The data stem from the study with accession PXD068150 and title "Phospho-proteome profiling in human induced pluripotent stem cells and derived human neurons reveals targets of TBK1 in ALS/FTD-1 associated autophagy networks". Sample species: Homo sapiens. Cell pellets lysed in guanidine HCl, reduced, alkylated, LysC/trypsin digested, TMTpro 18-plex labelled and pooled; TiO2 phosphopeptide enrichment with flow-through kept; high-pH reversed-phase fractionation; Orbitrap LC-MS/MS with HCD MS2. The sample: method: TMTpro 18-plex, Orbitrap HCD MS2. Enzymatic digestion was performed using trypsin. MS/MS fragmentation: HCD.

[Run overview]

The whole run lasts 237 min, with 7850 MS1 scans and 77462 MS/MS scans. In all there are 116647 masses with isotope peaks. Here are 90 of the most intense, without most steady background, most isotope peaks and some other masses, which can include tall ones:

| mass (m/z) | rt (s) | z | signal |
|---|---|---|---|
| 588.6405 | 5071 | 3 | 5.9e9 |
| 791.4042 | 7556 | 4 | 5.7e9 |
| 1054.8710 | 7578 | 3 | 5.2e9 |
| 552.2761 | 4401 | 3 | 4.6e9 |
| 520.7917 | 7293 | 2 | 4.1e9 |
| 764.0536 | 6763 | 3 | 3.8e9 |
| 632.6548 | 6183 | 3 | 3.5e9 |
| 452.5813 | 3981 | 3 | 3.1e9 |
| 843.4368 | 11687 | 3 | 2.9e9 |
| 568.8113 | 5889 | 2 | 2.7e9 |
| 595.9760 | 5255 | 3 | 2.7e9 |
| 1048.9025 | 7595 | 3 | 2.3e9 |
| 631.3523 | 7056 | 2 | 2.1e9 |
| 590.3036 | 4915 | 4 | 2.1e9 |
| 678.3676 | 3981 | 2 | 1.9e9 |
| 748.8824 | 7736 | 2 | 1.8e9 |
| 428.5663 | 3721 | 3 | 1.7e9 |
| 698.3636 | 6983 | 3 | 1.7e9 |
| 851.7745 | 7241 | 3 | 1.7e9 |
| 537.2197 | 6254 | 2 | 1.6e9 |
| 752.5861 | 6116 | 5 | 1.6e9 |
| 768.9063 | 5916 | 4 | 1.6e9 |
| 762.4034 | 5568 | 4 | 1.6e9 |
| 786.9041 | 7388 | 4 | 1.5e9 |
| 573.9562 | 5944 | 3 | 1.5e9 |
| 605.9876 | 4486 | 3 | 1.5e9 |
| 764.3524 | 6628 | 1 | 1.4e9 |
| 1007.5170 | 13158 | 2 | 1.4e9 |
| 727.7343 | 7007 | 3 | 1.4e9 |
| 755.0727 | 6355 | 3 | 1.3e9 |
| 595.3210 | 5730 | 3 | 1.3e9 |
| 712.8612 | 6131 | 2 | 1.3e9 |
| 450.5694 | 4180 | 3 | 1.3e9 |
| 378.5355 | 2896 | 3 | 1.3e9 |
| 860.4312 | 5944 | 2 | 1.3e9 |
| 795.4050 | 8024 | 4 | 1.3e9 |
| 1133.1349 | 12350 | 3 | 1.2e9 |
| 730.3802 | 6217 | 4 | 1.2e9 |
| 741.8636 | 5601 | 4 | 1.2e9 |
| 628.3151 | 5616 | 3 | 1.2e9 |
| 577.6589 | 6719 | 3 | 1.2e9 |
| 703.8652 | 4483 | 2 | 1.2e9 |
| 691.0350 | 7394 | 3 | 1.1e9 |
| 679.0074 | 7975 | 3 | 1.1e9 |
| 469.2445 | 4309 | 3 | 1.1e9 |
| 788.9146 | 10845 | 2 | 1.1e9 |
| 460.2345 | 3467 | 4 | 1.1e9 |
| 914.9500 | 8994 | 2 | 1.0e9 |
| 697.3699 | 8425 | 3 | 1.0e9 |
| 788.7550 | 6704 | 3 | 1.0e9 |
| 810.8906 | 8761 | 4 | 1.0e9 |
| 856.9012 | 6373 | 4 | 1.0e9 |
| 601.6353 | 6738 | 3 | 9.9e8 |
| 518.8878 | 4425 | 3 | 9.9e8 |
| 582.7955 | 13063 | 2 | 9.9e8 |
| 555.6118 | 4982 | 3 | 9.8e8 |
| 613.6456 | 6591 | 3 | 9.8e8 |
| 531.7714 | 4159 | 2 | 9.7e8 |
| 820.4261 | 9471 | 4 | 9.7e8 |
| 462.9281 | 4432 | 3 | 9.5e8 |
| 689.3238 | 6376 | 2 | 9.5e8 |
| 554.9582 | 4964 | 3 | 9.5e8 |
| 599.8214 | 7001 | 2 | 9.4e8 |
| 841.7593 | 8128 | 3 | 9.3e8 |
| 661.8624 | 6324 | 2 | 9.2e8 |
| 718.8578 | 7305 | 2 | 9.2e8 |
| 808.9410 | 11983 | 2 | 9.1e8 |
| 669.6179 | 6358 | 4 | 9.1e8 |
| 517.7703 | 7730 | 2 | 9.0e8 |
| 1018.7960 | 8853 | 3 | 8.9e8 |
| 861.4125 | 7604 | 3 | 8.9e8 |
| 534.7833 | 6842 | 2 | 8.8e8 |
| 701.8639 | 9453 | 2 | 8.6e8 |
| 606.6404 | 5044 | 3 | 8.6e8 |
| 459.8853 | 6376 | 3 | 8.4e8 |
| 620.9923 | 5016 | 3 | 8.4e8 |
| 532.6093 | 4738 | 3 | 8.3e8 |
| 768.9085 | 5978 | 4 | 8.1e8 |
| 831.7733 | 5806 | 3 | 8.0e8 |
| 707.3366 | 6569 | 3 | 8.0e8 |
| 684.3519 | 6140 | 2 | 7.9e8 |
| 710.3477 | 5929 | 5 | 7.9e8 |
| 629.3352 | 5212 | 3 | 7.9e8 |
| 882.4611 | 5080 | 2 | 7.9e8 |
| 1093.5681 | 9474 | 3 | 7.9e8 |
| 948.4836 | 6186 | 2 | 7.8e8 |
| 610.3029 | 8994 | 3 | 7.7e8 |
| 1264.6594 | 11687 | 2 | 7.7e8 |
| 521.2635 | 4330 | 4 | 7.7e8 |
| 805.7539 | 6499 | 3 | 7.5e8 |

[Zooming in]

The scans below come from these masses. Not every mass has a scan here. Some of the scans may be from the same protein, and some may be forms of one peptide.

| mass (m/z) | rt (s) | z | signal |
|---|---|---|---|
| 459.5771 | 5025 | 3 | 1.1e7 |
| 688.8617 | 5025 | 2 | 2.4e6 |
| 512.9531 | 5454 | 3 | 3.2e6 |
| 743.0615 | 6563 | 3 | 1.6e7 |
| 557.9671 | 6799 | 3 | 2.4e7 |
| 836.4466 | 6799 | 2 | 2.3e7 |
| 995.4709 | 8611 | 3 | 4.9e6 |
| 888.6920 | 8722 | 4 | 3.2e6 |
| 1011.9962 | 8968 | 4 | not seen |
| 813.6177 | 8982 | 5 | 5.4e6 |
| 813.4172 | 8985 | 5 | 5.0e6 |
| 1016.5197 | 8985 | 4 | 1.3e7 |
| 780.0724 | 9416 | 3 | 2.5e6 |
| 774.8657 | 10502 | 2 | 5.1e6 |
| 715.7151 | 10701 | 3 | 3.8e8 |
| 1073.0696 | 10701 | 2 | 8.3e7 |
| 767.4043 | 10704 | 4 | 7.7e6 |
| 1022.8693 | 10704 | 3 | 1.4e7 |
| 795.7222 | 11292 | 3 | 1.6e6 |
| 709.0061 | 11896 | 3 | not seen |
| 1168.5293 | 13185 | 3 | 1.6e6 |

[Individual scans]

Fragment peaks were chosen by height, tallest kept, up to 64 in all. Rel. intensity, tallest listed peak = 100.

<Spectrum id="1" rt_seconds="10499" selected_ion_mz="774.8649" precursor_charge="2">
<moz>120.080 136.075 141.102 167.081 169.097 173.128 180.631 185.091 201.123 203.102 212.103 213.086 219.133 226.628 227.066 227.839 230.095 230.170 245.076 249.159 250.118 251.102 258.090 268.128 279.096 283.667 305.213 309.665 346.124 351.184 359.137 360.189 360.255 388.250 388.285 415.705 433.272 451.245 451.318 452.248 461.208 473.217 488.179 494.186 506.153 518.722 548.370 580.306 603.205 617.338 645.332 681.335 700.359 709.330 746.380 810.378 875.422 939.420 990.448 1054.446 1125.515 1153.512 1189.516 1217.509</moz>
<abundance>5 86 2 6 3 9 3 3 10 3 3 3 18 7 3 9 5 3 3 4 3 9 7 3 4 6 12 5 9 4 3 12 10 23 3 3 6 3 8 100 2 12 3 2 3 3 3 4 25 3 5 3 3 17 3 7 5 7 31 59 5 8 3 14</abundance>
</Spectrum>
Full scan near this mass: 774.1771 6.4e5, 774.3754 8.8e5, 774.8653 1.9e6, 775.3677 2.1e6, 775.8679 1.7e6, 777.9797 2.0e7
Assignment: (+304.21)-M(+15.99)PC(+57.02)TEDYLSL - secure
Source protein: Albumin (ALB, P02769, Bos taurus), a common contaminant
Interpreted peaks:
- b1, 452.248
- imm Y, 136.075
- b6, 1054.446
- b6-CH4SO, 990.448
- internal PC(+57.02)TED, 603.205
- y2, 219.133
- b3, 709.330
- b7, 1217.509
- whole tag, 305.213
- y2-H2O, 201.123
- internal TED, 346.124
- internal DY-CO, 251.102
- b7-CH4SO, 1153.512
- internal PC(+57.02), 258.090
- b4, 810.378
- b5, 939.420
- b5-CH4SO, 875.422
- internal PC(+57.02)-CO, 230.095
- b3-CH4SO, 645.332
- internal DY, 279.096
- a7, 1189.516
- internal ED, 245.076
- b4-CH4SO, 746.380
- a3, 681.335
- internal PC(+57.02)TE, 488.179
- internal PC(+57.02)T, 359.137
- internal C(+57.02)TED, 506.153
- internal ED-H2O, 227.066

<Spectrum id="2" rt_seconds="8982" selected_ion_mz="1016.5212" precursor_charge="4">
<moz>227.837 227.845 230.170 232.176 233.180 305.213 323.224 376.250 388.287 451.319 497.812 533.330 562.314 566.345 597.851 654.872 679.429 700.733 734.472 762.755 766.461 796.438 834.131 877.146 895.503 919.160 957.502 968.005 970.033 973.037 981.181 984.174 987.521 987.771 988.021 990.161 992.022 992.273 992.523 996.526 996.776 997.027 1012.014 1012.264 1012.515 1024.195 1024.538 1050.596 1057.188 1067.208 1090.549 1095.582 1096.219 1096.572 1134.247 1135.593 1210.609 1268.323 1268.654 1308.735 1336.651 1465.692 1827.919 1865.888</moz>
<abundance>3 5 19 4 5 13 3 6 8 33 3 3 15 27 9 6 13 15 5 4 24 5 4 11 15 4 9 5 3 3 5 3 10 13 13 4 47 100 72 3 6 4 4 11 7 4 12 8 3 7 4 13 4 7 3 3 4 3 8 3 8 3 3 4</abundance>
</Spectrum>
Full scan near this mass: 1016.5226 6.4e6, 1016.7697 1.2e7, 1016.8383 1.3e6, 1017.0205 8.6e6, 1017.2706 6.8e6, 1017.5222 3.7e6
Assignment: (+304.21)-AADK(+304.21)AEGGPFK(+304.21)DGETLEGS(+79.97)DAEESLDK(+304.21) - probable or (+304.21)-AADK(+304.21)AEGGPFK(+304.21)DGET(+79.97)LEGSDAEESLDK(+304.21) - outside chance
Positional isomers that this scan does not fully resolve.
Source protein: Chromodomain-helicase-DNA-binding protein 7 (CHD7, Q9P2D1)
Interpreted peaks (best match):
- parent-H3PO4++++ isotope, 992.273
- parent-H3PO4++++ 2nd isotope, 992.523
- parent-H3PO4++++, 992.022
- y1, 451.319
- y2, 566.345
- y4, 766.461
- b3, 562.314
- y5, 895.503
- b12+++, 700.733
- whole tag, 305.213
- y3, 679.429
- y7, 1095.582
- y6, 1024.538
- parent-NH3++++, 1012.264
- b17+++, 877.146
- b6++, 597.851
- b12++, 1050.596
- y10-H3PO4, 1336.651
- parent-NH3++++ isotope, 1012.515
- b1, 376.250
- b8++, 654.872
- b15+++, 796.438
- b20+++, 990.161
- b16+++, 834.131
- y8, 1210.609
- parent-H2O++++, 1012.014
- b14+++, 762.755
- y15-H3PO4, 1865.888
- b5++, 533.330
- b4++, 497.812
- b8, 1308.735
- y11-H3PO4, 1465.692

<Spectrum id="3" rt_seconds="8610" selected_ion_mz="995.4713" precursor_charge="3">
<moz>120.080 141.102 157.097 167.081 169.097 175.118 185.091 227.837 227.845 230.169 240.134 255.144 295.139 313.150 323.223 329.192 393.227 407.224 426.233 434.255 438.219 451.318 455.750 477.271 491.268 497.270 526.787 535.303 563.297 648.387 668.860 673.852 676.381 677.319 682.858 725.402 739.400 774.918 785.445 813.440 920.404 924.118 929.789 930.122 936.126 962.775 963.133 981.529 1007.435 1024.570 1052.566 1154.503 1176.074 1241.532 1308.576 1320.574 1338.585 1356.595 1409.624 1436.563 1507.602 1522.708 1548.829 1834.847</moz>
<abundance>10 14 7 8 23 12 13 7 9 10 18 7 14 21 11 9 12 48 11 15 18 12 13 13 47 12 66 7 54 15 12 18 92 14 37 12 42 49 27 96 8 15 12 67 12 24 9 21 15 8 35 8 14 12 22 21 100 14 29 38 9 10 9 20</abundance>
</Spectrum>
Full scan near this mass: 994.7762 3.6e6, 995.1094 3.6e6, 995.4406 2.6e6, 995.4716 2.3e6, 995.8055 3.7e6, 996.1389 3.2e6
Assignment: (+304.21)-EELHPAAPSQLAPSFSSSS(+79.97)SSSSGPR - uncertain or (+304.21)-EELHPAAPSQLAPSFSSS(+79.97)SSSSSGPR - outside chance or (+304.21)-EELHPAAPSQLAPSFSS(+79.97)SSSSSSGPR - outside chance
Positional isomers that this scan does not fully resolve.
Source protein: Signal-induced proliferation-associated 1-like protein 1 (SIPA1L1, O43166)
Interpreted peaks (best match):
- y14-H3PO4, 1338.585
- b4, 813.440
- b3, 676.381
- b7++, 526.787
- b2, 563.297
- b12++, 774.918
- b4++, 407.224
- b6++, 491.268
- b11++, 739.400
- y14, 1436.563
- b10++, 682.858
- b7, 1052.566
- y15-H3PO4, 1409.624
- a4, 785.445
- internal PA, 169.097
- internal PSQ, 313.150
- b6, 981.529
- y19-H3PO4, 1834.847
- b10-H2O++, 673.852
- internal PAA, 240.134
- b1, 434.255
- a3, 648.387
- y11-H3PO4, 1007.435
- internal PA-CO, 141.102
- internal PSQ-H2O, 295.139
- y7, 677.319
- internal PS, 185.091
- b5++, 455.750
- internal PSQLA, 497.270
- y1, 175.118
- y13-H3PO4, 1241.532
- internal PSQL, 426.233
- y16-H3PO4, 1522.708
- imm F, 120.080
- b12, 1548.829
- y3, 329.192
- y15, 1507.602
- y10-H3PO4, 920.404
- a7, 1024.570
- y12-H3PO4, 1154.503
- internal PS-H2O, 167.081
- y2-NH3, 255.144
- a2, 535.303
- internal PS-CO, 157.097

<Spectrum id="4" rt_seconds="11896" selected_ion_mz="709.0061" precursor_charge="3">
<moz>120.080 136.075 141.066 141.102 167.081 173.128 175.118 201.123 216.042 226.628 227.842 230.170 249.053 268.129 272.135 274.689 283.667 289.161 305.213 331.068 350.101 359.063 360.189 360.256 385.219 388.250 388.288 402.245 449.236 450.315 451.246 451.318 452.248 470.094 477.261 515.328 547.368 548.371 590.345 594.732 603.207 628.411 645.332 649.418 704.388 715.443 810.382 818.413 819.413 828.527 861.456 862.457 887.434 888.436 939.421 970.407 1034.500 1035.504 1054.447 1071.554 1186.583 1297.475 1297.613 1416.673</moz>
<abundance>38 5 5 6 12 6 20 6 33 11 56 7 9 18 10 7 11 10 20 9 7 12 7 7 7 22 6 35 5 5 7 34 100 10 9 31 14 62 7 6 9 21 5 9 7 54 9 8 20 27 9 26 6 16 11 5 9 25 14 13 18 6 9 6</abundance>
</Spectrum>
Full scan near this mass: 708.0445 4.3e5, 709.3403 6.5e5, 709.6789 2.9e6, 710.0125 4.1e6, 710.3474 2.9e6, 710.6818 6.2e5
Relative to scan 1, this peptide measures about 576.28 Da heavier. Shared peaks include that scan's b1, b4, b5 and b6.
Assignment: (+304.21)-M(+15.99)PC(+57.02)TEDY(+79.97)LSLILNR - secure
Source protein: Albumin (ALB, P02769, Bos taurus), a common contaminant
Interpreted peaks:
- b1, 452.248
- y6, 715.443
- y3, 402.245
- imm Y(ph), 216.042
- y4, 515.328
- y7, 828.527
- y5, 628.411
- whole tag, 305.213
- y1, 175.118
- y9, 1186.583
- b6, 1054.447
- y8, 1071.554
- b5, 939.421
- y2, 289.161
- y2-NH3, 272.135
- y10-H2O, 1297.613
- internal PC(+57.02)TED, 603.207
- b4, 810.382
- y3-NH3, 385.219
- y11, 1416.673
- b7, 1297.475
- imm Y, 136.075
- b3-CH4SO, 645.332

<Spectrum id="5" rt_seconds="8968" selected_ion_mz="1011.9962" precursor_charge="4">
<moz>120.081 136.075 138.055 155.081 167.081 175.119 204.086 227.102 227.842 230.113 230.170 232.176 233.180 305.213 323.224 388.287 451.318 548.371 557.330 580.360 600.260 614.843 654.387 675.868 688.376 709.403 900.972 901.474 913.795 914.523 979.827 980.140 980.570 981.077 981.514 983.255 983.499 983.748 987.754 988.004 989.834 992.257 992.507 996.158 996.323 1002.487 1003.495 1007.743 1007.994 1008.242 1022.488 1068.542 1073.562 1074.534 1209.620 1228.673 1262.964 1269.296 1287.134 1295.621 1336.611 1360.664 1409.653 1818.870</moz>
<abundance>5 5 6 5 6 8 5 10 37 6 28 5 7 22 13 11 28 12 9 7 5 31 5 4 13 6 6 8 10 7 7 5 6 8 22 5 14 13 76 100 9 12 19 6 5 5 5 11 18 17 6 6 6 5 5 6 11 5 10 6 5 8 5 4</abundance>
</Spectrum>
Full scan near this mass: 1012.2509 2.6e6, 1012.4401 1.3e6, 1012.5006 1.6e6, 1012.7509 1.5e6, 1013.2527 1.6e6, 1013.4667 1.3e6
Assignment: (+304.21)-GFGK(+304.21)DDFPGGVDNQELNRNS(+79.97)LDGSQEEK(+304.21) - probable
Source protein: Chromodomain-helicase-DNA-binding protein 7 (CHD7, Q9P2D1)
Interpreted peaks:
- b6++, 614.843
- y1, 451.318
- y6, 981.514
- whole tag, 305.213
- parent-NH3++++ isotope, 1007.994
- parent-NH3++++ 2nd isotope, 1008.242
- b7++, 688.376
- parent-NH3++++, 1007.743
- b5++, 557.330
- b12++ isotope, 901.474
- y2, 580.360
- y3, 709.403
- b6, 1228.673
- b12++, 900.972
- imm F, 120.081
- y8, 1209.620

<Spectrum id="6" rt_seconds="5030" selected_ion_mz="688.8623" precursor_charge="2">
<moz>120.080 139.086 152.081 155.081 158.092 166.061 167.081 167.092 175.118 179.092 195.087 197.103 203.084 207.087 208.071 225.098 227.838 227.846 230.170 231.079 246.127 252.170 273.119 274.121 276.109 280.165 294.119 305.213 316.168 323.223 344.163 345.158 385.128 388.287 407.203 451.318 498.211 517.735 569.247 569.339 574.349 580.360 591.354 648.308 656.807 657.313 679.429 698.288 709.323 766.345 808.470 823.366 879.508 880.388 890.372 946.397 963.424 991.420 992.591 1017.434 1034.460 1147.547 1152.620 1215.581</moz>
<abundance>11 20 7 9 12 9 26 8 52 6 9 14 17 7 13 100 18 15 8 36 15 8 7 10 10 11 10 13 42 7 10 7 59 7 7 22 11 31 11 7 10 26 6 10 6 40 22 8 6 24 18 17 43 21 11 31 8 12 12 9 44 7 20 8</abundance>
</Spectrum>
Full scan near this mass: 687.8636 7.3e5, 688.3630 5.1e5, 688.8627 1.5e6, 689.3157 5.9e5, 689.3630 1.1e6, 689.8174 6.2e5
Assignment: SHC(+57.02)IAEVEK(+304.21) - secure
Source protein: Albumin (ALB, P02769, Bos taurus), a common contaminant
Interpreted peaks:
- b2, 225.098
- b3, 385.128
- y5, 879.508
- y2, 580.360
- y1, 451.318
- y3, 679.429
- y7, 1152.620
- y4, 808.470
- a2, 197.103
- whole tag, 305.213
- y6, 992.591
- b4, 498.211
- b5, 569.247
- b6, 698.288
- b2-H2O, 207.087
- internal C(+57.02)IA, 345.158

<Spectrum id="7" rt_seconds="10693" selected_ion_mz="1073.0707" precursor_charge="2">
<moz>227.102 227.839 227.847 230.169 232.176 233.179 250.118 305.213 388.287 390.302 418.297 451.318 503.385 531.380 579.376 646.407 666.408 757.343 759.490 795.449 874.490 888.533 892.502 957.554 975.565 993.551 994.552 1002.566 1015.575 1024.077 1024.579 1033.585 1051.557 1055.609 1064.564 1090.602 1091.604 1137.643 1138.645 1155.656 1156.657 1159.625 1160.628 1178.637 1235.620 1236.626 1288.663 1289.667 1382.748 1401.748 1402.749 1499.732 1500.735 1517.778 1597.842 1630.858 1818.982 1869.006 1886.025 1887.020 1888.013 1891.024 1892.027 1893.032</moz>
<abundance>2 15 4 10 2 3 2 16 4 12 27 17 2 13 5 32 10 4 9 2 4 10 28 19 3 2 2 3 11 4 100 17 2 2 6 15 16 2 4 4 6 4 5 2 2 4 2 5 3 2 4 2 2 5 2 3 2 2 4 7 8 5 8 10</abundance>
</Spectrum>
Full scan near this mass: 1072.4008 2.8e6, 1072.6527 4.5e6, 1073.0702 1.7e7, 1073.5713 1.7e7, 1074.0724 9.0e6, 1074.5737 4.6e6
Assignment: (+304.21)-LIDLES(+79.97)PTPESQK(+304.21) - secure
Source protein: Signal-induced proliferation-associated 1-like protein 1 (SIPA1L1, O43166)
Interpreted peaks:
- b3, 646.407
- y5, 892.502
- b1, 418.297
- b6-H3PO4, 957.554
- y1, 451.318
- whole tag, 305.213
- y7 isotope, 1091.604
- y7, 1090.602
- b2, 531.380
- a1, 390.302
- y3, 666.408
- b5, 888.533
- b4, 759.490
- y2, 579.376
- y8-H3PO4 isotope, 1160.628
- y5-H2O, 874.490
- parent-H3PO4++, 1024.077
- y8-H3PO4, 1159.625
- b8-H3PO4, 1155.656
- y9-H3PO4, 1288.663
- b8-H2O, 1235.620
- internal PE, 227.102
- y10-H3PO4, 1401.748
- y10 isotope, 1500.735
- y4, 795.449
- a2, 503.385
- y6 isotope, 994.552
- y10, 1499.732
- y6, 993.551

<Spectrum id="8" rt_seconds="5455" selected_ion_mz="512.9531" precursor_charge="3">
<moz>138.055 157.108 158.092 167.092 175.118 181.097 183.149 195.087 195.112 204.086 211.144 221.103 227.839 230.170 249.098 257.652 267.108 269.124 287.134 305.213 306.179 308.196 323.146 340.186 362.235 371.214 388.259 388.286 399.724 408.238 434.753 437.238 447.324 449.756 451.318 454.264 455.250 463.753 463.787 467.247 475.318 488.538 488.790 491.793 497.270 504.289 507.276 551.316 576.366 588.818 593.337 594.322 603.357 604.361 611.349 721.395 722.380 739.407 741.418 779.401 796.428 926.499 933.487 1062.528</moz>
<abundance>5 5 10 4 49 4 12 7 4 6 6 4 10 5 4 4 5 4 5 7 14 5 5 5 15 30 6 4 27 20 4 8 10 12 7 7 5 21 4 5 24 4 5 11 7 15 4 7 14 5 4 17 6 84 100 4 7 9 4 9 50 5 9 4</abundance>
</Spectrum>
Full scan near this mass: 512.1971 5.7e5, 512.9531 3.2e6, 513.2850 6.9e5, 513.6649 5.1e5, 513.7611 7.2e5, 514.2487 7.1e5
Assignment: (+304.21)-GLEHGQPPIER - secure
Source protein: Ubiquitin carboxyl-terminal hydrolase 11 (USP11, P51784)
Interpreted peaks:
- y5, 611.349
- b3, 604.361
- y7, 796.428
- y1, 175.118
- b4++, 371.214
- b5++, 399.724
- b2, 475.318
- b6++, 463.753
- y5-NH3, 594.322
- b1, 362.235
- a3, 576.366
- y5++, 306.179
- internal PI-CO, 183.149
- a2, 447.324
- y1-NH3, 158.092
- y8, 933.487
- y7-NH3, 779.401
- y6, 739.407
- internal PPIE, 437.238
- whole tag, 305.213
- internal HG, 195.087
- y4-NH3, 497.270
- y6-NH3, 722.380
- internal PI, 211.144
- b6, 926.499
- y1-H2O, 157.108
- internal PIE, 340.186
- internal HGQ, 323.146
- y8++, 467.247
- internal PPI, 308.196
- internal EH, 267.108
- y2-NH3, 287.134
- y5-H2O, 593.337
- internal HG-CO, 167.092
- internal EH-H2O, 249.098
- b4, 741.418
- y6-H2O, 721.395
- y4++, 257.652
- internal PP, 195.112
- y9, 1062.528
- parent-NH3+++, 507.276

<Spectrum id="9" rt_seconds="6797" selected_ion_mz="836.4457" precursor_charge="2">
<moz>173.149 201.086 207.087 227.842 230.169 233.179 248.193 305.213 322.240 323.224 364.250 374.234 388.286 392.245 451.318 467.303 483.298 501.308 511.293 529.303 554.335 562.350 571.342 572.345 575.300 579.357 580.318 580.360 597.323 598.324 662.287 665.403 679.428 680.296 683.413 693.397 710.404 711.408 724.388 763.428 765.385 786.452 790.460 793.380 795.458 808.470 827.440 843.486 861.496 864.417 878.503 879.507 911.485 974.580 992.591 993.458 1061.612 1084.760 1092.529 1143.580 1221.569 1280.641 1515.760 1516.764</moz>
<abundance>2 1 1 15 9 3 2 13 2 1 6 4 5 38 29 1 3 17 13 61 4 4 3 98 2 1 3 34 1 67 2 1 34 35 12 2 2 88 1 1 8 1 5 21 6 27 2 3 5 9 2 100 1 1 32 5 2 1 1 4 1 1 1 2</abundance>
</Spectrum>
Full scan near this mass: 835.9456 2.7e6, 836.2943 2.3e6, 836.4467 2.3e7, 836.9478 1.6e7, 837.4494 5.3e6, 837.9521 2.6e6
Compared with scan 6, the neutral mass is about 295.17 Da heavier. Shared peaks include scan 6's y1, y2, y3, y4, y5 and y6. Moved by the same mass: that scan's b3 to 680.296, b4 to 793.380, b5 to 864.417, b6 to 993.458.
Assignment: (+304.21)-SHC(+47.98)IAEVEK(+304.21) - probable
Source protein: Albumin (ALB, P02769, Bos taurus), a common contaminant
Interpreted peaks:
- y5, 879.507
- b2, 529.303
- b1, 392.245
- b3, 680.296
- y3, 679.428
- y2, 580.360
- y6, 992.591
- y1, 451.318
- y4, 808.470
- b4, 793.380
- a2, 501.308
- whole tag, 305.213
- b2-H2O, 511.293
- b5, 864.417
- a4, 765.385
- a1, 364.250
- b6, 993.458
- y4-H2O, 790.460
- y5-H2O, 861.496
- y7, 1143.580
- y2-H2O, 562.350
- b3-H2O, 662.287
- parent-H2O++, 827.440
- y6-H2O, 974.580
- b7, 1092.529
- b8, 1221.569
- y8, 1280.641
- internal AE, 201.086

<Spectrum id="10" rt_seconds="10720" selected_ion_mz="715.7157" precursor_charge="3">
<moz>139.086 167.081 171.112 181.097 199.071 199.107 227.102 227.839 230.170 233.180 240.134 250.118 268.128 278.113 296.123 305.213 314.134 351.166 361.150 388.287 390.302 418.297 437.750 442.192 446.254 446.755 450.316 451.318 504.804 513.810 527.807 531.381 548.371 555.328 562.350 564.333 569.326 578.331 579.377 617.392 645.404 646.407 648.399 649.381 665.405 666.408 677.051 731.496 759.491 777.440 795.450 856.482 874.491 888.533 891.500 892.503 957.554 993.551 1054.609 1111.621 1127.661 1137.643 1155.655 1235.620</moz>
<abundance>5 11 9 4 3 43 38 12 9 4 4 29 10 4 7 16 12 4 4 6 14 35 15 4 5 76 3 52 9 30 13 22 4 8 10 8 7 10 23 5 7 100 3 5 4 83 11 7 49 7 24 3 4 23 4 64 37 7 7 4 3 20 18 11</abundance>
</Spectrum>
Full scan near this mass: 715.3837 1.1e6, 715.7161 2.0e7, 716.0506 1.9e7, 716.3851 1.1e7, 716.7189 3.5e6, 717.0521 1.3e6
Same neutral mass as scan 7, in a different charge state and at about the same time. The peaks in common include scan 7's b4, b5, y1, y2, y3, y4, y5 and y6.
Assignment: (+304.21)-LIDLES(+79.97)PTPESQK(+304.21) - secure
Source protein: Signal-induced proliferation-associated 1-like protein 1 (SIPA1L1, O43166)
Interpreted peaks:
- b3, 646.407
- y3, 666.408
- y5++, 446.755
- y5, 892.503
- y1, 451.318
- b4, 759.491
- internal PT, 199.107
- internal PE, 227.102
- b6-H3PO4, 957.554
- b1, 418.297
- y4, 795.450
- b5, 888.533
- y2, 579.377
- b2, 531.381
- b8-H3PO4, 1155.655
- whole tag, 305.213
- y5-H2O++, 437.750
- a1, 390.302
- internal PES, 314.134
- b8-H2O, 1235.620
- y2-NH3, 562.350
- internal PT-CO, 171.112
- y4-H2O, 777.440
- internal PES-H2O, 296.123
- a4, 731.496
- b7-H3PO4, 1054.609
- y6, 993.551
- y3-NH3, 649.381
- internal PESQ, 442.192
- internal PT-H2O, 181.097
- y5-H2O, 874.491
- y3-H2O, 648.399

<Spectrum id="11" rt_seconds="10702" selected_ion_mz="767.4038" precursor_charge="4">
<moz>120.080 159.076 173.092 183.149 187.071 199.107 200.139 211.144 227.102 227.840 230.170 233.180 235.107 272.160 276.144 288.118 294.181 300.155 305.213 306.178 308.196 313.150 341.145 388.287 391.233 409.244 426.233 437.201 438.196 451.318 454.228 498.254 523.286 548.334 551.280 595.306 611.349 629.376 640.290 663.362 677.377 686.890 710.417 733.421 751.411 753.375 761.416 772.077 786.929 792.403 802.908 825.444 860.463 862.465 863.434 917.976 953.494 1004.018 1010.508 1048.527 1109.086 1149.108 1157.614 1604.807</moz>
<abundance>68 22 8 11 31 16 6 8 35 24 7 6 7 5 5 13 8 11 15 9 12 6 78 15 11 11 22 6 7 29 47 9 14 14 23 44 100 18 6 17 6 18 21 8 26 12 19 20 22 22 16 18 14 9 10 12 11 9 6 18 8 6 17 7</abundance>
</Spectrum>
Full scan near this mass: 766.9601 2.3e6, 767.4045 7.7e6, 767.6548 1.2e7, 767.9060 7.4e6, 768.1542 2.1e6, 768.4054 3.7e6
Assignment: DAIPENLPPLTADFAEDK(+304.21)DVC(+57.02)K(+304.21) - secure
Source protein: Albumin (ALB, P02769, Bos taurus), a common contaminant
Interpreted peaks:
- y2, 611.349
- internal PEN, 341.145
- imm F, 120.080
- internal IPEN, 454.228
- internal PPLTAD, 595.306
- internal PE, 227.102
- b2, 187.071
- y1, 451.318
- y7++, 751.411
- internal PENLP, 551.280
- a2, 159.076
- y8++, 786.929
- internal EDK(+304.21)D, 792.403
- y3, 710.417
- y15+++, 772.077
- y5++, 629.376
- y6++, 686.890
- y4, 825.444
- y15++, 1157.614
- internal DK(+304.21)D, 663.362
- internal PE-CO, 199.107
- whole tag, 305.213
- y9++, 860.463
- internal DK(+304.21), 548.334
- internal TAD, 288.118
- internal LPP, 308.196
- y10++, 917.976
- b7, 753.375
- b3, 300.155
- internal IP-CO, 183.149
- y11++, 953.494
- internal PPLT, 409.244
- internal PLTAD, 498.254
- y12++, 1004.018
- y2++, 306.178
- y14++, 1109.086
- internal IP, 211.144
- internal TA, 173.092
- b6, 640.290
- internal EDK(+304.21), 677.377
- y15-NH3++, 1149.108
- a3, 272.160

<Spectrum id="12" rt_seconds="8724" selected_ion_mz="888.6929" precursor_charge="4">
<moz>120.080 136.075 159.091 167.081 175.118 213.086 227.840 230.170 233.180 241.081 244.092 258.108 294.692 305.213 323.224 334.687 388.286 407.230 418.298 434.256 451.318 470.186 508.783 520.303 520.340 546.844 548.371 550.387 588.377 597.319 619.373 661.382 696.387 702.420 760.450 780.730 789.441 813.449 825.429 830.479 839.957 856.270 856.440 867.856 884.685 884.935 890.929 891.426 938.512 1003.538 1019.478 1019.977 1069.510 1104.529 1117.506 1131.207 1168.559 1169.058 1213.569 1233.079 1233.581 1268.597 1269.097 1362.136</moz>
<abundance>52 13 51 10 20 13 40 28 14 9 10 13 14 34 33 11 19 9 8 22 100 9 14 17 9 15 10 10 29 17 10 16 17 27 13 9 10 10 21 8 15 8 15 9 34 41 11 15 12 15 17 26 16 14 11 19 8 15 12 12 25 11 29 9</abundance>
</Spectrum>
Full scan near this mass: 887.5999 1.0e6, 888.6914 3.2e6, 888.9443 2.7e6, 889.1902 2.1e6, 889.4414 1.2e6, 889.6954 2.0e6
Assignment: (+304.21)-EYVELC(+57.02)DAAGRPDQEVAQEAWQNHK(+304.21) - secure
Source protein: Ubiquitin carboxyl-terminal hydrolase 11 (USP11, P51784)
Interpreted peaks:
- y1, 451.318
- imm W, 159.091
- whole tag, 305.213
- y2, 588.377
- b20++ isotope, 1269.097
- y3, 702.420
- b15++ isotope, 1019.977
- b19++ isotope, 1233.581
- b1, 434.256
- b4, 825.429
- b15++, 1019.478
- b3, 696.387
- b2, 597.319
- b13++ isotope, 891.426
- b18++ isotope, 1169.058
- y2++, 294.692
- y5++, 508.783
- b17++, 1104.529
- internal DAA, 258.108
- imm Y, 136.075
- b5, 938.512
- b7, 1213.569
- b19++, 1233.079
- b20++, 1268.597
- b13++, 890.929
- y4-NH3, 813.449
- y4-NH3++, 407.230
- internal PDQE, 470.186
- y4, 830.479
- b18++, 1168.559

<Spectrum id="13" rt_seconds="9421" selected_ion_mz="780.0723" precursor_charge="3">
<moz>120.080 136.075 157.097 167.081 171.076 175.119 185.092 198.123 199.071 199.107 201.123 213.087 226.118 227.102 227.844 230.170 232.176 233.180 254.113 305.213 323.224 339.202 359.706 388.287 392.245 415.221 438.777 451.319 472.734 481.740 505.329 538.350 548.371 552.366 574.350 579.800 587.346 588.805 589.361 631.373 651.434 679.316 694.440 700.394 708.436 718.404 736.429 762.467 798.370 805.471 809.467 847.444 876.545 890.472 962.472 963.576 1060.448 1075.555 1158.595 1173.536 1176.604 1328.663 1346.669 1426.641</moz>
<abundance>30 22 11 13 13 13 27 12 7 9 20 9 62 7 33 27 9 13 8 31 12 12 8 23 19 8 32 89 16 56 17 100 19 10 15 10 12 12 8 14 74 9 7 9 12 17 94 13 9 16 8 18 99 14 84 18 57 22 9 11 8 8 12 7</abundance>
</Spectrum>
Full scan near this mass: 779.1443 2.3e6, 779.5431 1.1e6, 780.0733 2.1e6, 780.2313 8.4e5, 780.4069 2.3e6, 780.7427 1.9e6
Assignment: (+304.21)-SIS(+79.97)GSEDITTSPQLSK(+304.21) - probable
Source protein: Chromodomain-helicase-DNA-binding protein 7 (CHD7, Q9P2D1)
Interpreted peaks:
- y2, 538.350
- y5, 876.545
- y1, 451.319
- b7-H3PO4, 962.472
- y3, 651.434
- internal PQ, 226.118
- b7, 1060.448
- y5++, 438.777
- whole tag, 305.213
- internal SP, 185.092
- b8-H3PO4, 1075.555
- internal LS, 201.123
- b1, 392.245
- b6-H3PO4, 847.444
- y6, 963.576
- b5-H3PO4, 718.404
- b2, 505.329
- b3-H3PO4, 574.350
- b4-H3PO4, 631.373
- internal SP-H2O, 167.081
- y4-NH3, 762.467
- internal PQ-CO, 198.123
- internal PQL, 339.202
- b8, 1173.536
- internal SP-CO, 157.097
- b5-H2O, 798.370
- b9-H3PO4, 1176.604

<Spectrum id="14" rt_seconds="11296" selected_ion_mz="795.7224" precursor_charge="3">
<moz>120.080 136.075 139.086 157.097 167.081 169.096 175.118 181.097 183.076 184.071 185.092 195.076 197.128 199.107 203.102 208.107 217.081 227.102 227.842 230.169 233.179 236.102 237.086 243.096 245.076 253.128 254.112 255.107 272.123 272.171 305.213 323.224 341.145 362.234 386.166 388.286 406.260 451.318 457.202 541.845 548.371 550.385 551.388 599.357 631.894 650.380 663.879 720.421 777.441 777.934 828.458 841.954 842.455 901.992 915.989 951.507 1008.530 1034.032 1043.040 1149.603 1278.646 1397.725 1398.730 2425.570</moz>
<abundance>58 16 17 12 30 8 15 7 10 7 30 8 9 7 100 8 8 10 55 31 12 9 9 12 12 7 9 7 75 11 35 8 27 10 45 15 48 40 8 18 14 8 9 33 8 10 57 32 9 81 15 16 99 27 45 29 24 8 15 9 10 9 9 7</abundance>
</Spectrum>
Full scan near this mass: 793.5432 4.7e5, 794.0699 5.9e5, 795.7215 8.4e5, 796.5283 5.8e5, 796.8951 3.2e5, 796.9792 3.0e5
Assignment: (+304.21)-TPFK(+304.21)DEIDEFANS(+79.97)PS - secure
Source protein: Chromodomain-helicase-DNA-binding protein 7 (CHD7, Q9P2D1)
Interpreted peaks:
- y2, 203.102
- b9++, 842.455
- b8++, 777.934
- y3-H3PO4, 272.123
- imm F, 120.080
- b6++, 663.879
- b1, 406.260
- y4-H3PO4, 386.166
- b10++, 915.989
- whole tag, 305.213
- b5++, 599.357
- b7++, 720.421
- y2-H2O, 185.092
- b11++, 951.507
- b12++, 1008.530
- b4++, 541.845
- b13-H3PO4++, 1043.040
- internal DE, 245.076
- b3, 650.380
- y5-H3PO4, 457.202
- internal DE-CO, 217.081

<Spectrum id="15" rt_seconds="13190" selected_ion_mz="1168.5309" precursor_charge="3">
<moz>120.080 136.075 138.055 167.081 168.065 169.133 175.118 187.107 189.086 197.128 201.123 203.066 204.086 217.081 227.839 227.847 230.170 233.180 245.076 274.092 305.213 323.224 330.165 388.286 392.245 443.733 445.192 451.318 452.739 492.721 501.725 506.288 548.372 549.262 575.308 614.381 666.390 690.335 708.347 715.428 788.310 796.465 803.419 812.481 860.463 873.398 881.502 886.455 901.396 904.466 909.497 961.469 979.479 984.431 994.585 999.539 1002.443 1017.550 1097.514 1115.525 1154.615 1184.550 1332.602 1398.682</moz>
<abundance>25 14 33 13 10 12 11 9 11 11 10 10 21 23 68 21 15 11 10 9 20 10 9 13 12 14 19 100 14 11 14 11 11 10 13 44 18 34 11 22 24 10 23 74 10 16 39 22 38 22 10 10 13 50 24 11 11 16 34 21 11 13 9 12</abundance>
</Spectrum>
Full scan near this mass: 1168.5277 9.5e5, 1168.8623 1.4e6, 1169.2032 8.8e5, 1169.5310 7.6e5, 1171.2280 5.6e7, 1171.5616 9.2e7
Assignment: (+304.21)-SNS(+79.97)DITISELDVDSFDEC(+57.02)IS(+79.97)PTYK(+304.21) - secure
Source protein: Signal-induced proliferation-associated 1-like protein 1 (SIPA1L1, O43166)
Interpreted peaks:
- y1, 451.318
- y4, 812.481
- b6-H2O, 984.431
- y2, 614.381
- y5-H3PO4, 881.502
- b5, 901.396
- b7-H2O, 1097.514
- b4-H3PO4, 690.335
- imm F, 120.080
- b4, 788.310
- y6-H3PO4, 994.585
- b5-H3PO4, 803.419
- internal SE, 217.081
- y3, 715.428
- b6-H3PO4, 904.466
- b7, 1115.525
- whole tag, 305.213
- internal SELD, 445.192
- b7-H3PO4, 1017.550
- a5, 873.398
- imm Y, 136.075
- b3-H3PO4, 575.308
- b8-H2O, 1184.550
- y5, 979.479
- y9-H3PO4, 1398.682
- b1, 392.245
- b6, 1002.443
- y7-H3PO4, 1154.615
- internal SE-CO, 189.086
- b2, 506.288
- internal DS, 203.066
- internal DE, 245.076
- internal IS, 201.123
- y5-H2O, 961.469
- internal DIT, 330.165

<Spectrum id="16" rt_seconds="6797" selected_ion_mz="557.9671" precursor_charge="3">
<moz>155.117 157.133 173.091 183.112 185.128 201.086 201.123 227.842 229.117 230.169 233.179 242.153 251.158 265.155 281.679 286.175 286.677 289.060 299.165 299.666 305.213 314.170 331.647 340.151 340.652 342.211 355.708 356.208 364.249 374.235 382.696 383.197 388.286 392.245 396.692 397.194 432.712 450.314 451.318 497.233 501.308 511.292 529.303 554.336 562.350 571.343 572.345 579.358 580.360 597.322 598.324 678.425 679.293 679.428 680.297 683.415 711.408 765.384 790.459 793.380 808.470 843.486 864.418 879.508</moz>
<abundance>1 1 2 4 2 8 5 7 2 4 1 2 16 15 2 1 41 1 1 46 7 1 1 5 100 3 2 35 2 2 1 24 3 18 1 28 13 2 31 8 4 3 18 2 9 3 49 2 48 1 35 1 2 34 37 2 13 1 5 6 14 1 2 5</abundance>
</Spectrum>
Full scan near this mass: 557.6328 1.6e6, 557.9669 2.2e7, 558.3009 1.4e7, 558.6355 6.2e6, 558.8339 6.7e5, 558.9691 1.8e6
Same neutral mass as scan 9, at another charge and at about the same time. Shared peaks include scan 9's b3, b4, b5, y1, y2, y3, y4 and y5.
Assignment: (+304.21)-SHC(+47.98)IAEVEK(+304.21) - probable
Source protein: Albumin (ALB, P02769, Bos taurus), a common contaminant
Interpreted peaks:
- b3++, 340.652
- y2, 580.360
- b3, 680.297
- y3, 679.428
- y1, 451.318
- b4++, 397.194
- b1, 392.245
- b2, 529.303
- b2++, 265.155
- y4, 808.470
- b5++, 432.712
- y2-H2O, 562.350
- internal AE, 201.086
- b6++, 497.233
- whole tag, 305.213
- b4, 793.380
- y5, 879.508
- y4-H2O, 790.459
- internal EV-CO, 201.123
- a2, 501.308
- b2-H2O, 511.292
- b5, 864.418
- y2-H2O++, 281.679
- internal IA, 185.128
- a1, 364.249
- internal AE-CO, 173.091
- internal EV, 229.117
- internal IA-CO, 157.133
- internal IAE, 314.170
- a4, 765.384
- b3-H2O++, 331.647
- internal HC(+47.98), 289.060

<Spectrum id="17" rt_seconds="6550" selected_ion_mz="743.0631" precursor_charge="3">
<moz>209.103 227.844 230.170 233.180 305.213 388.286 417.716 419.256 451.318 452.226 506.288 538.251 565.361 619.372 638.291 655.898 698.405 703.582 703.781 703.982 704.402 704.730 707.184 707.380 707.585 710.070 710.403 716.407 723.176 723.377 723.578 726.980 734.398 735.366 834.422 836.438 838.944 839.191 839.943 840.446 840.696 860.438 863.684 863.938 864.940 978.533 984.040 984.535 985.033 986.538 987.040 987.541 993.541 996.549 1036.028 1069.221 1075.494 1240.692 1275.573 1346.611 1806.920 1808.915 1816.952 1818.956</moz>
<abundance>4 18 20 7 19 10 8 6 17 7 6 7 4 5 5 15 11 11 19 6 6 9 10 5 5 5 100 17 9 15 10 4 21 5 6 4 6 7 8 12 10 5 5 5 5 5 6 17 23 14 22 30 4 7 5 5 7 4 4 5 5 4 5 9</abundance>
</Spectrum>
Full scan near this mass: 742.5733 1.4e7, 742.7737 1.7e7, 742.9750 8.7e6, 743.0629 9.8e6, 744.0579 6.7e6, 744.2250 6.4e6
Assignment: (+304.21)-NSLDGS(+79.97)QEEK(+304.21)K(+304.21) - secure
Source protein: Chromodomain-helicase-DNA-binding protein 7 (CHD7, Q9P2D1)
Interpreted peaks:
- parent-H3PO4+++, 710.403
- b4, 734.398
- whole tag, 305.213
- y1, 451.318
- b10-H3PO4++ isotope, 840.446
- y7-H3PO4++, 698.405
- b10-H3PO4++, 839.943
- b1, 419.256
- b2, 506.288
- b6-H3PO4, 860.438
- b3, 619.372
- y10, 1808.915

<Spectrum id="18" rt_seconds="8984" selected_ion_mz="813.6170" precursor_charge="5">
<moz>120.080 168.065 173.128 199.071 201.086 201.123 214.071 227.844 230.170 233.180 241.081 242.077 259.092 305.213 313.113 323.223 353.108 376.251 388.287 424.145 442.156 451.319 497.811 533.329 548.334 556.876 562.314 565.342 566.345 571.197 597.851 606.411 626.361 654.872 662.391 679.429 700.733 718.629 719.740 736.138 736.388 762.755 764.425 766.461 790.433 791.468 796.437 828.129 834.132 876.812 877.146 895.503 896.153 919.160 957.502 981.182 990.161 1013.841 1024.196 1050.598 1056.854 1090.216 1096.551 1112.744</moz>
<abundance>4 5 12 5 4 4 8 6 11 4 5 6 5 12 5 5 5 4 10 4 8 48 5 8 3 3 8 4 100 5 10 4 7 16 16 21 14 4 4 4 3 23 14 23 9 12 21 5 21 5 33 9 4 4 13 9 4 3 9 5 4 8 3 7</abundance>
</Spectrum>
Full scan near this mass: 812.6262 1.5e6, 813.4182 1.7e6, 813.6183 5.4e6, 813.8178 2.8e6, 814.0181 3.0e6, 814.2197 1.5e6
Assignment: (+304.21)-AADK(+304.21)AEGGPFK(+304.21)DGETLEGS(+79.97)DAEESLDK(+304.21) via the M+1 peak - favoured or (+304.21)-AADK(+304.21)AEGGPFK(+304.21)DGET(+79.97)LEGSDAEESLDK(+304.21) via the M+1 peak - outside chance
Positional isomers that this scan does not fully resolve.
Source protein: Chromodomain-helicase-DNA-binding protein 7 (CHD7, Q9P2D1)
Interpreted peaks (best match):
- y2, 566.345
- y1, 451.319
- b17+++, 877.146
- y4, 766.461
- b14+++, 762.755
- y3, 679.429
- b16+++, 834.132
- b15+++, 796.437
- b8++, 654.872
- b11+++, 662.391
- b12+++, 700.733
- internal SL-CO, 173.128
- whole tag, 305.213
- b6++, 597.851
- y5, 895.503
- b3, 562.314
- b5++, 533.329
- b7++, 626.361
- b4++, 497.811
- b12++, 1050.598
- internal EE-H2O, 241.081
- internal EE, 259.092
- internal SL, 201.123
- internal AE, 201.086
- b13+++, 719.740
- imm F, 120.080
- b22+++, 1056.854
- b20+++, 990.161
- b1, 376.251
- b18+++, 896.153
- b21+++, 1013.841
- y2-H2O, 548.334

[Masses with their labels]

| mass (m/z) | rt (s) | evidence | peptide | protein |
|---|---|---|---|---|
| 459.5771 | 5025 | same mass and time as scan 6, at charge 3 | SHC(+57.02)IAEVEK(+304.21) | ALB of Bos taurus, a contaminant |
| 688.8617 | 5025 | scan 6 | SHC(+57.02)IAEVEK(+304.21) | ALB of Bos taurus, a contaminant |
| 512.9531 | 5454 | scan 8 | (+304.21)-GLEHGQPPIER | USP11 |
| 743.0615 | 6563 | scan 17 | (+304.21)-NSLDGS(+79.97)QEEK(+304.21)K(+304.21) | CHD7 |
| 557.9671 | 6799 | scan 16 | (+304.21)-SHC(+47.98)IAEVEK(+304.21) | ALB of Bos taurus, a contaminant |
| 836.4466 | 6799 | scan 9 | (+304.21)-SHC(+47.98)IAEVEK(+304.21) | ALB of Bos taurus, a contaminant |
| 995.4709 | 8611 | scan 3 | (+304.21)-EELHPAAPSQLAPSFSSSS(+79.97)SSSSGPR (site uncertain) | SIPA1L1 |
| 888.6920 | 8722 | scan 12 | (+304.21)-EYVELC(+57.02)DAAGRPDQEVAQEAWQNHK(+304.21) | USP11 |
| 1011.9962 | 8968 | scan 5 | (+304.21)-GFGK(+304.21)DDFPGGVDNQELNRNS(+79.97)LDGSQEEK(+304.21) | CHD7 |
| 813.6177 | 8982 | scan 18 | (+304.21)-AADK(+304.21)AEGGPFK(+304.21)DGETLEGS(+79.97)DAEESLDK(+304.21) via the M+1 peak (site uncertain) | CHD7 |
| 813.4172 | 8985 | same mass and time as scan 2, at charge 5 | (+304.21)-AADK(+304.21)AEGGPFK(+304.21)DGETLEGS(+79.97)DAEESLDK(+304.21) (site uncertain) | CHD7 |
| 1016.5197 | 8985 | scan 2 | (+304.21)-AADK(+304.21)AEGGPFK(+304.21)DGETLEGS(+79.97)DAEESLDK(+304.21) (site uncertain) | CHD7 |
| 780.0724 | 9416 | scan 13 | (+304.21)-SIS(+79.97)GSEDITTSPQLSK(+304.21) | CHD7 |
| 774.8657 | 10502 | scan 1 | (+304.21)-M(+15.99)PC(+57.02)TEDYLSL | ALB of Bos taurus, a contaminant |
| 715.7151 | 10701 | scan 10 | (+304.21)-LIDLES(+79.97)PTPESQK(+304.21) | SIPA1L1 |
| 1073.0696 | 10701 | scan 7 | (+304.21)-LIDLES(+79.97)PTPESQK(+304.21) | SIPA1L1 |
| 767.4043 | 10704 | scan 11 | DAIPENLPPLTADFAEDK(+304.21)DVC(+57.02)K(+304.21) | ALB of Bos taurus, a contaminant |
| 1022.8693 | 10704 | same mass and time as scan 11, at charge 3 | DAIPENLPPLTADFAEDK(+304.21)DVC(+57.02)K(+304.21) | ALB of Bos taurus, a contaminant |
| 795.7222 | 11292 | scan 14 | (+304.21)-TPFK(+304.21)DEIDEFANS(+79.97)PS | CHD7 |
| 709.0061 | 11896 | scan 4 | (+304.21)-M(+15.99)PC(+57.02)TEDY(+79.97)LSLILNR | ALB of Bos taurus, a contaminant |
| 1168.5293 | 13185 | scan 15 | (+304.21)-SNS(+79.97)DITISELDVDSFDEC(+57.02)IS(+79.97)PTYK(+304.21) | SIPA1L1 |

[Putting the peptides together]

- Scans 1, 4, 6, 9, 11 and 16: 4 peptides of Albumin (ALB, P02769, Bos taurus), a common contaminant. These scans cover residues 310-340 and 469-482 of its 607 residues.
- Scans 2, 5, 13, 14, 17 and 18: 5 peptides of Chromodomain-helicase-DNA-binding protein 7 (CHD7, Q9P2D1). These scans cover residues 614-642, 1862-1876, 2373-2388 and 2938-2964 of its 2997 residues.
- Scans 3, 7, 10 and 15: 3 peptides of Signal-induced proliferation-associated 1-like protein 1 (SIPA1L1, O43166). These scans cover residues 174-197, 1446-1471 and 1544-1556 of its 1804 residues.
- Scans 8 and 12: 2 peptides of Ubiquitin carboxyl-terminal hydrolase 11 (USP11, P51784). These scans cover residues 171-181 and 423-447 of its 963 residues.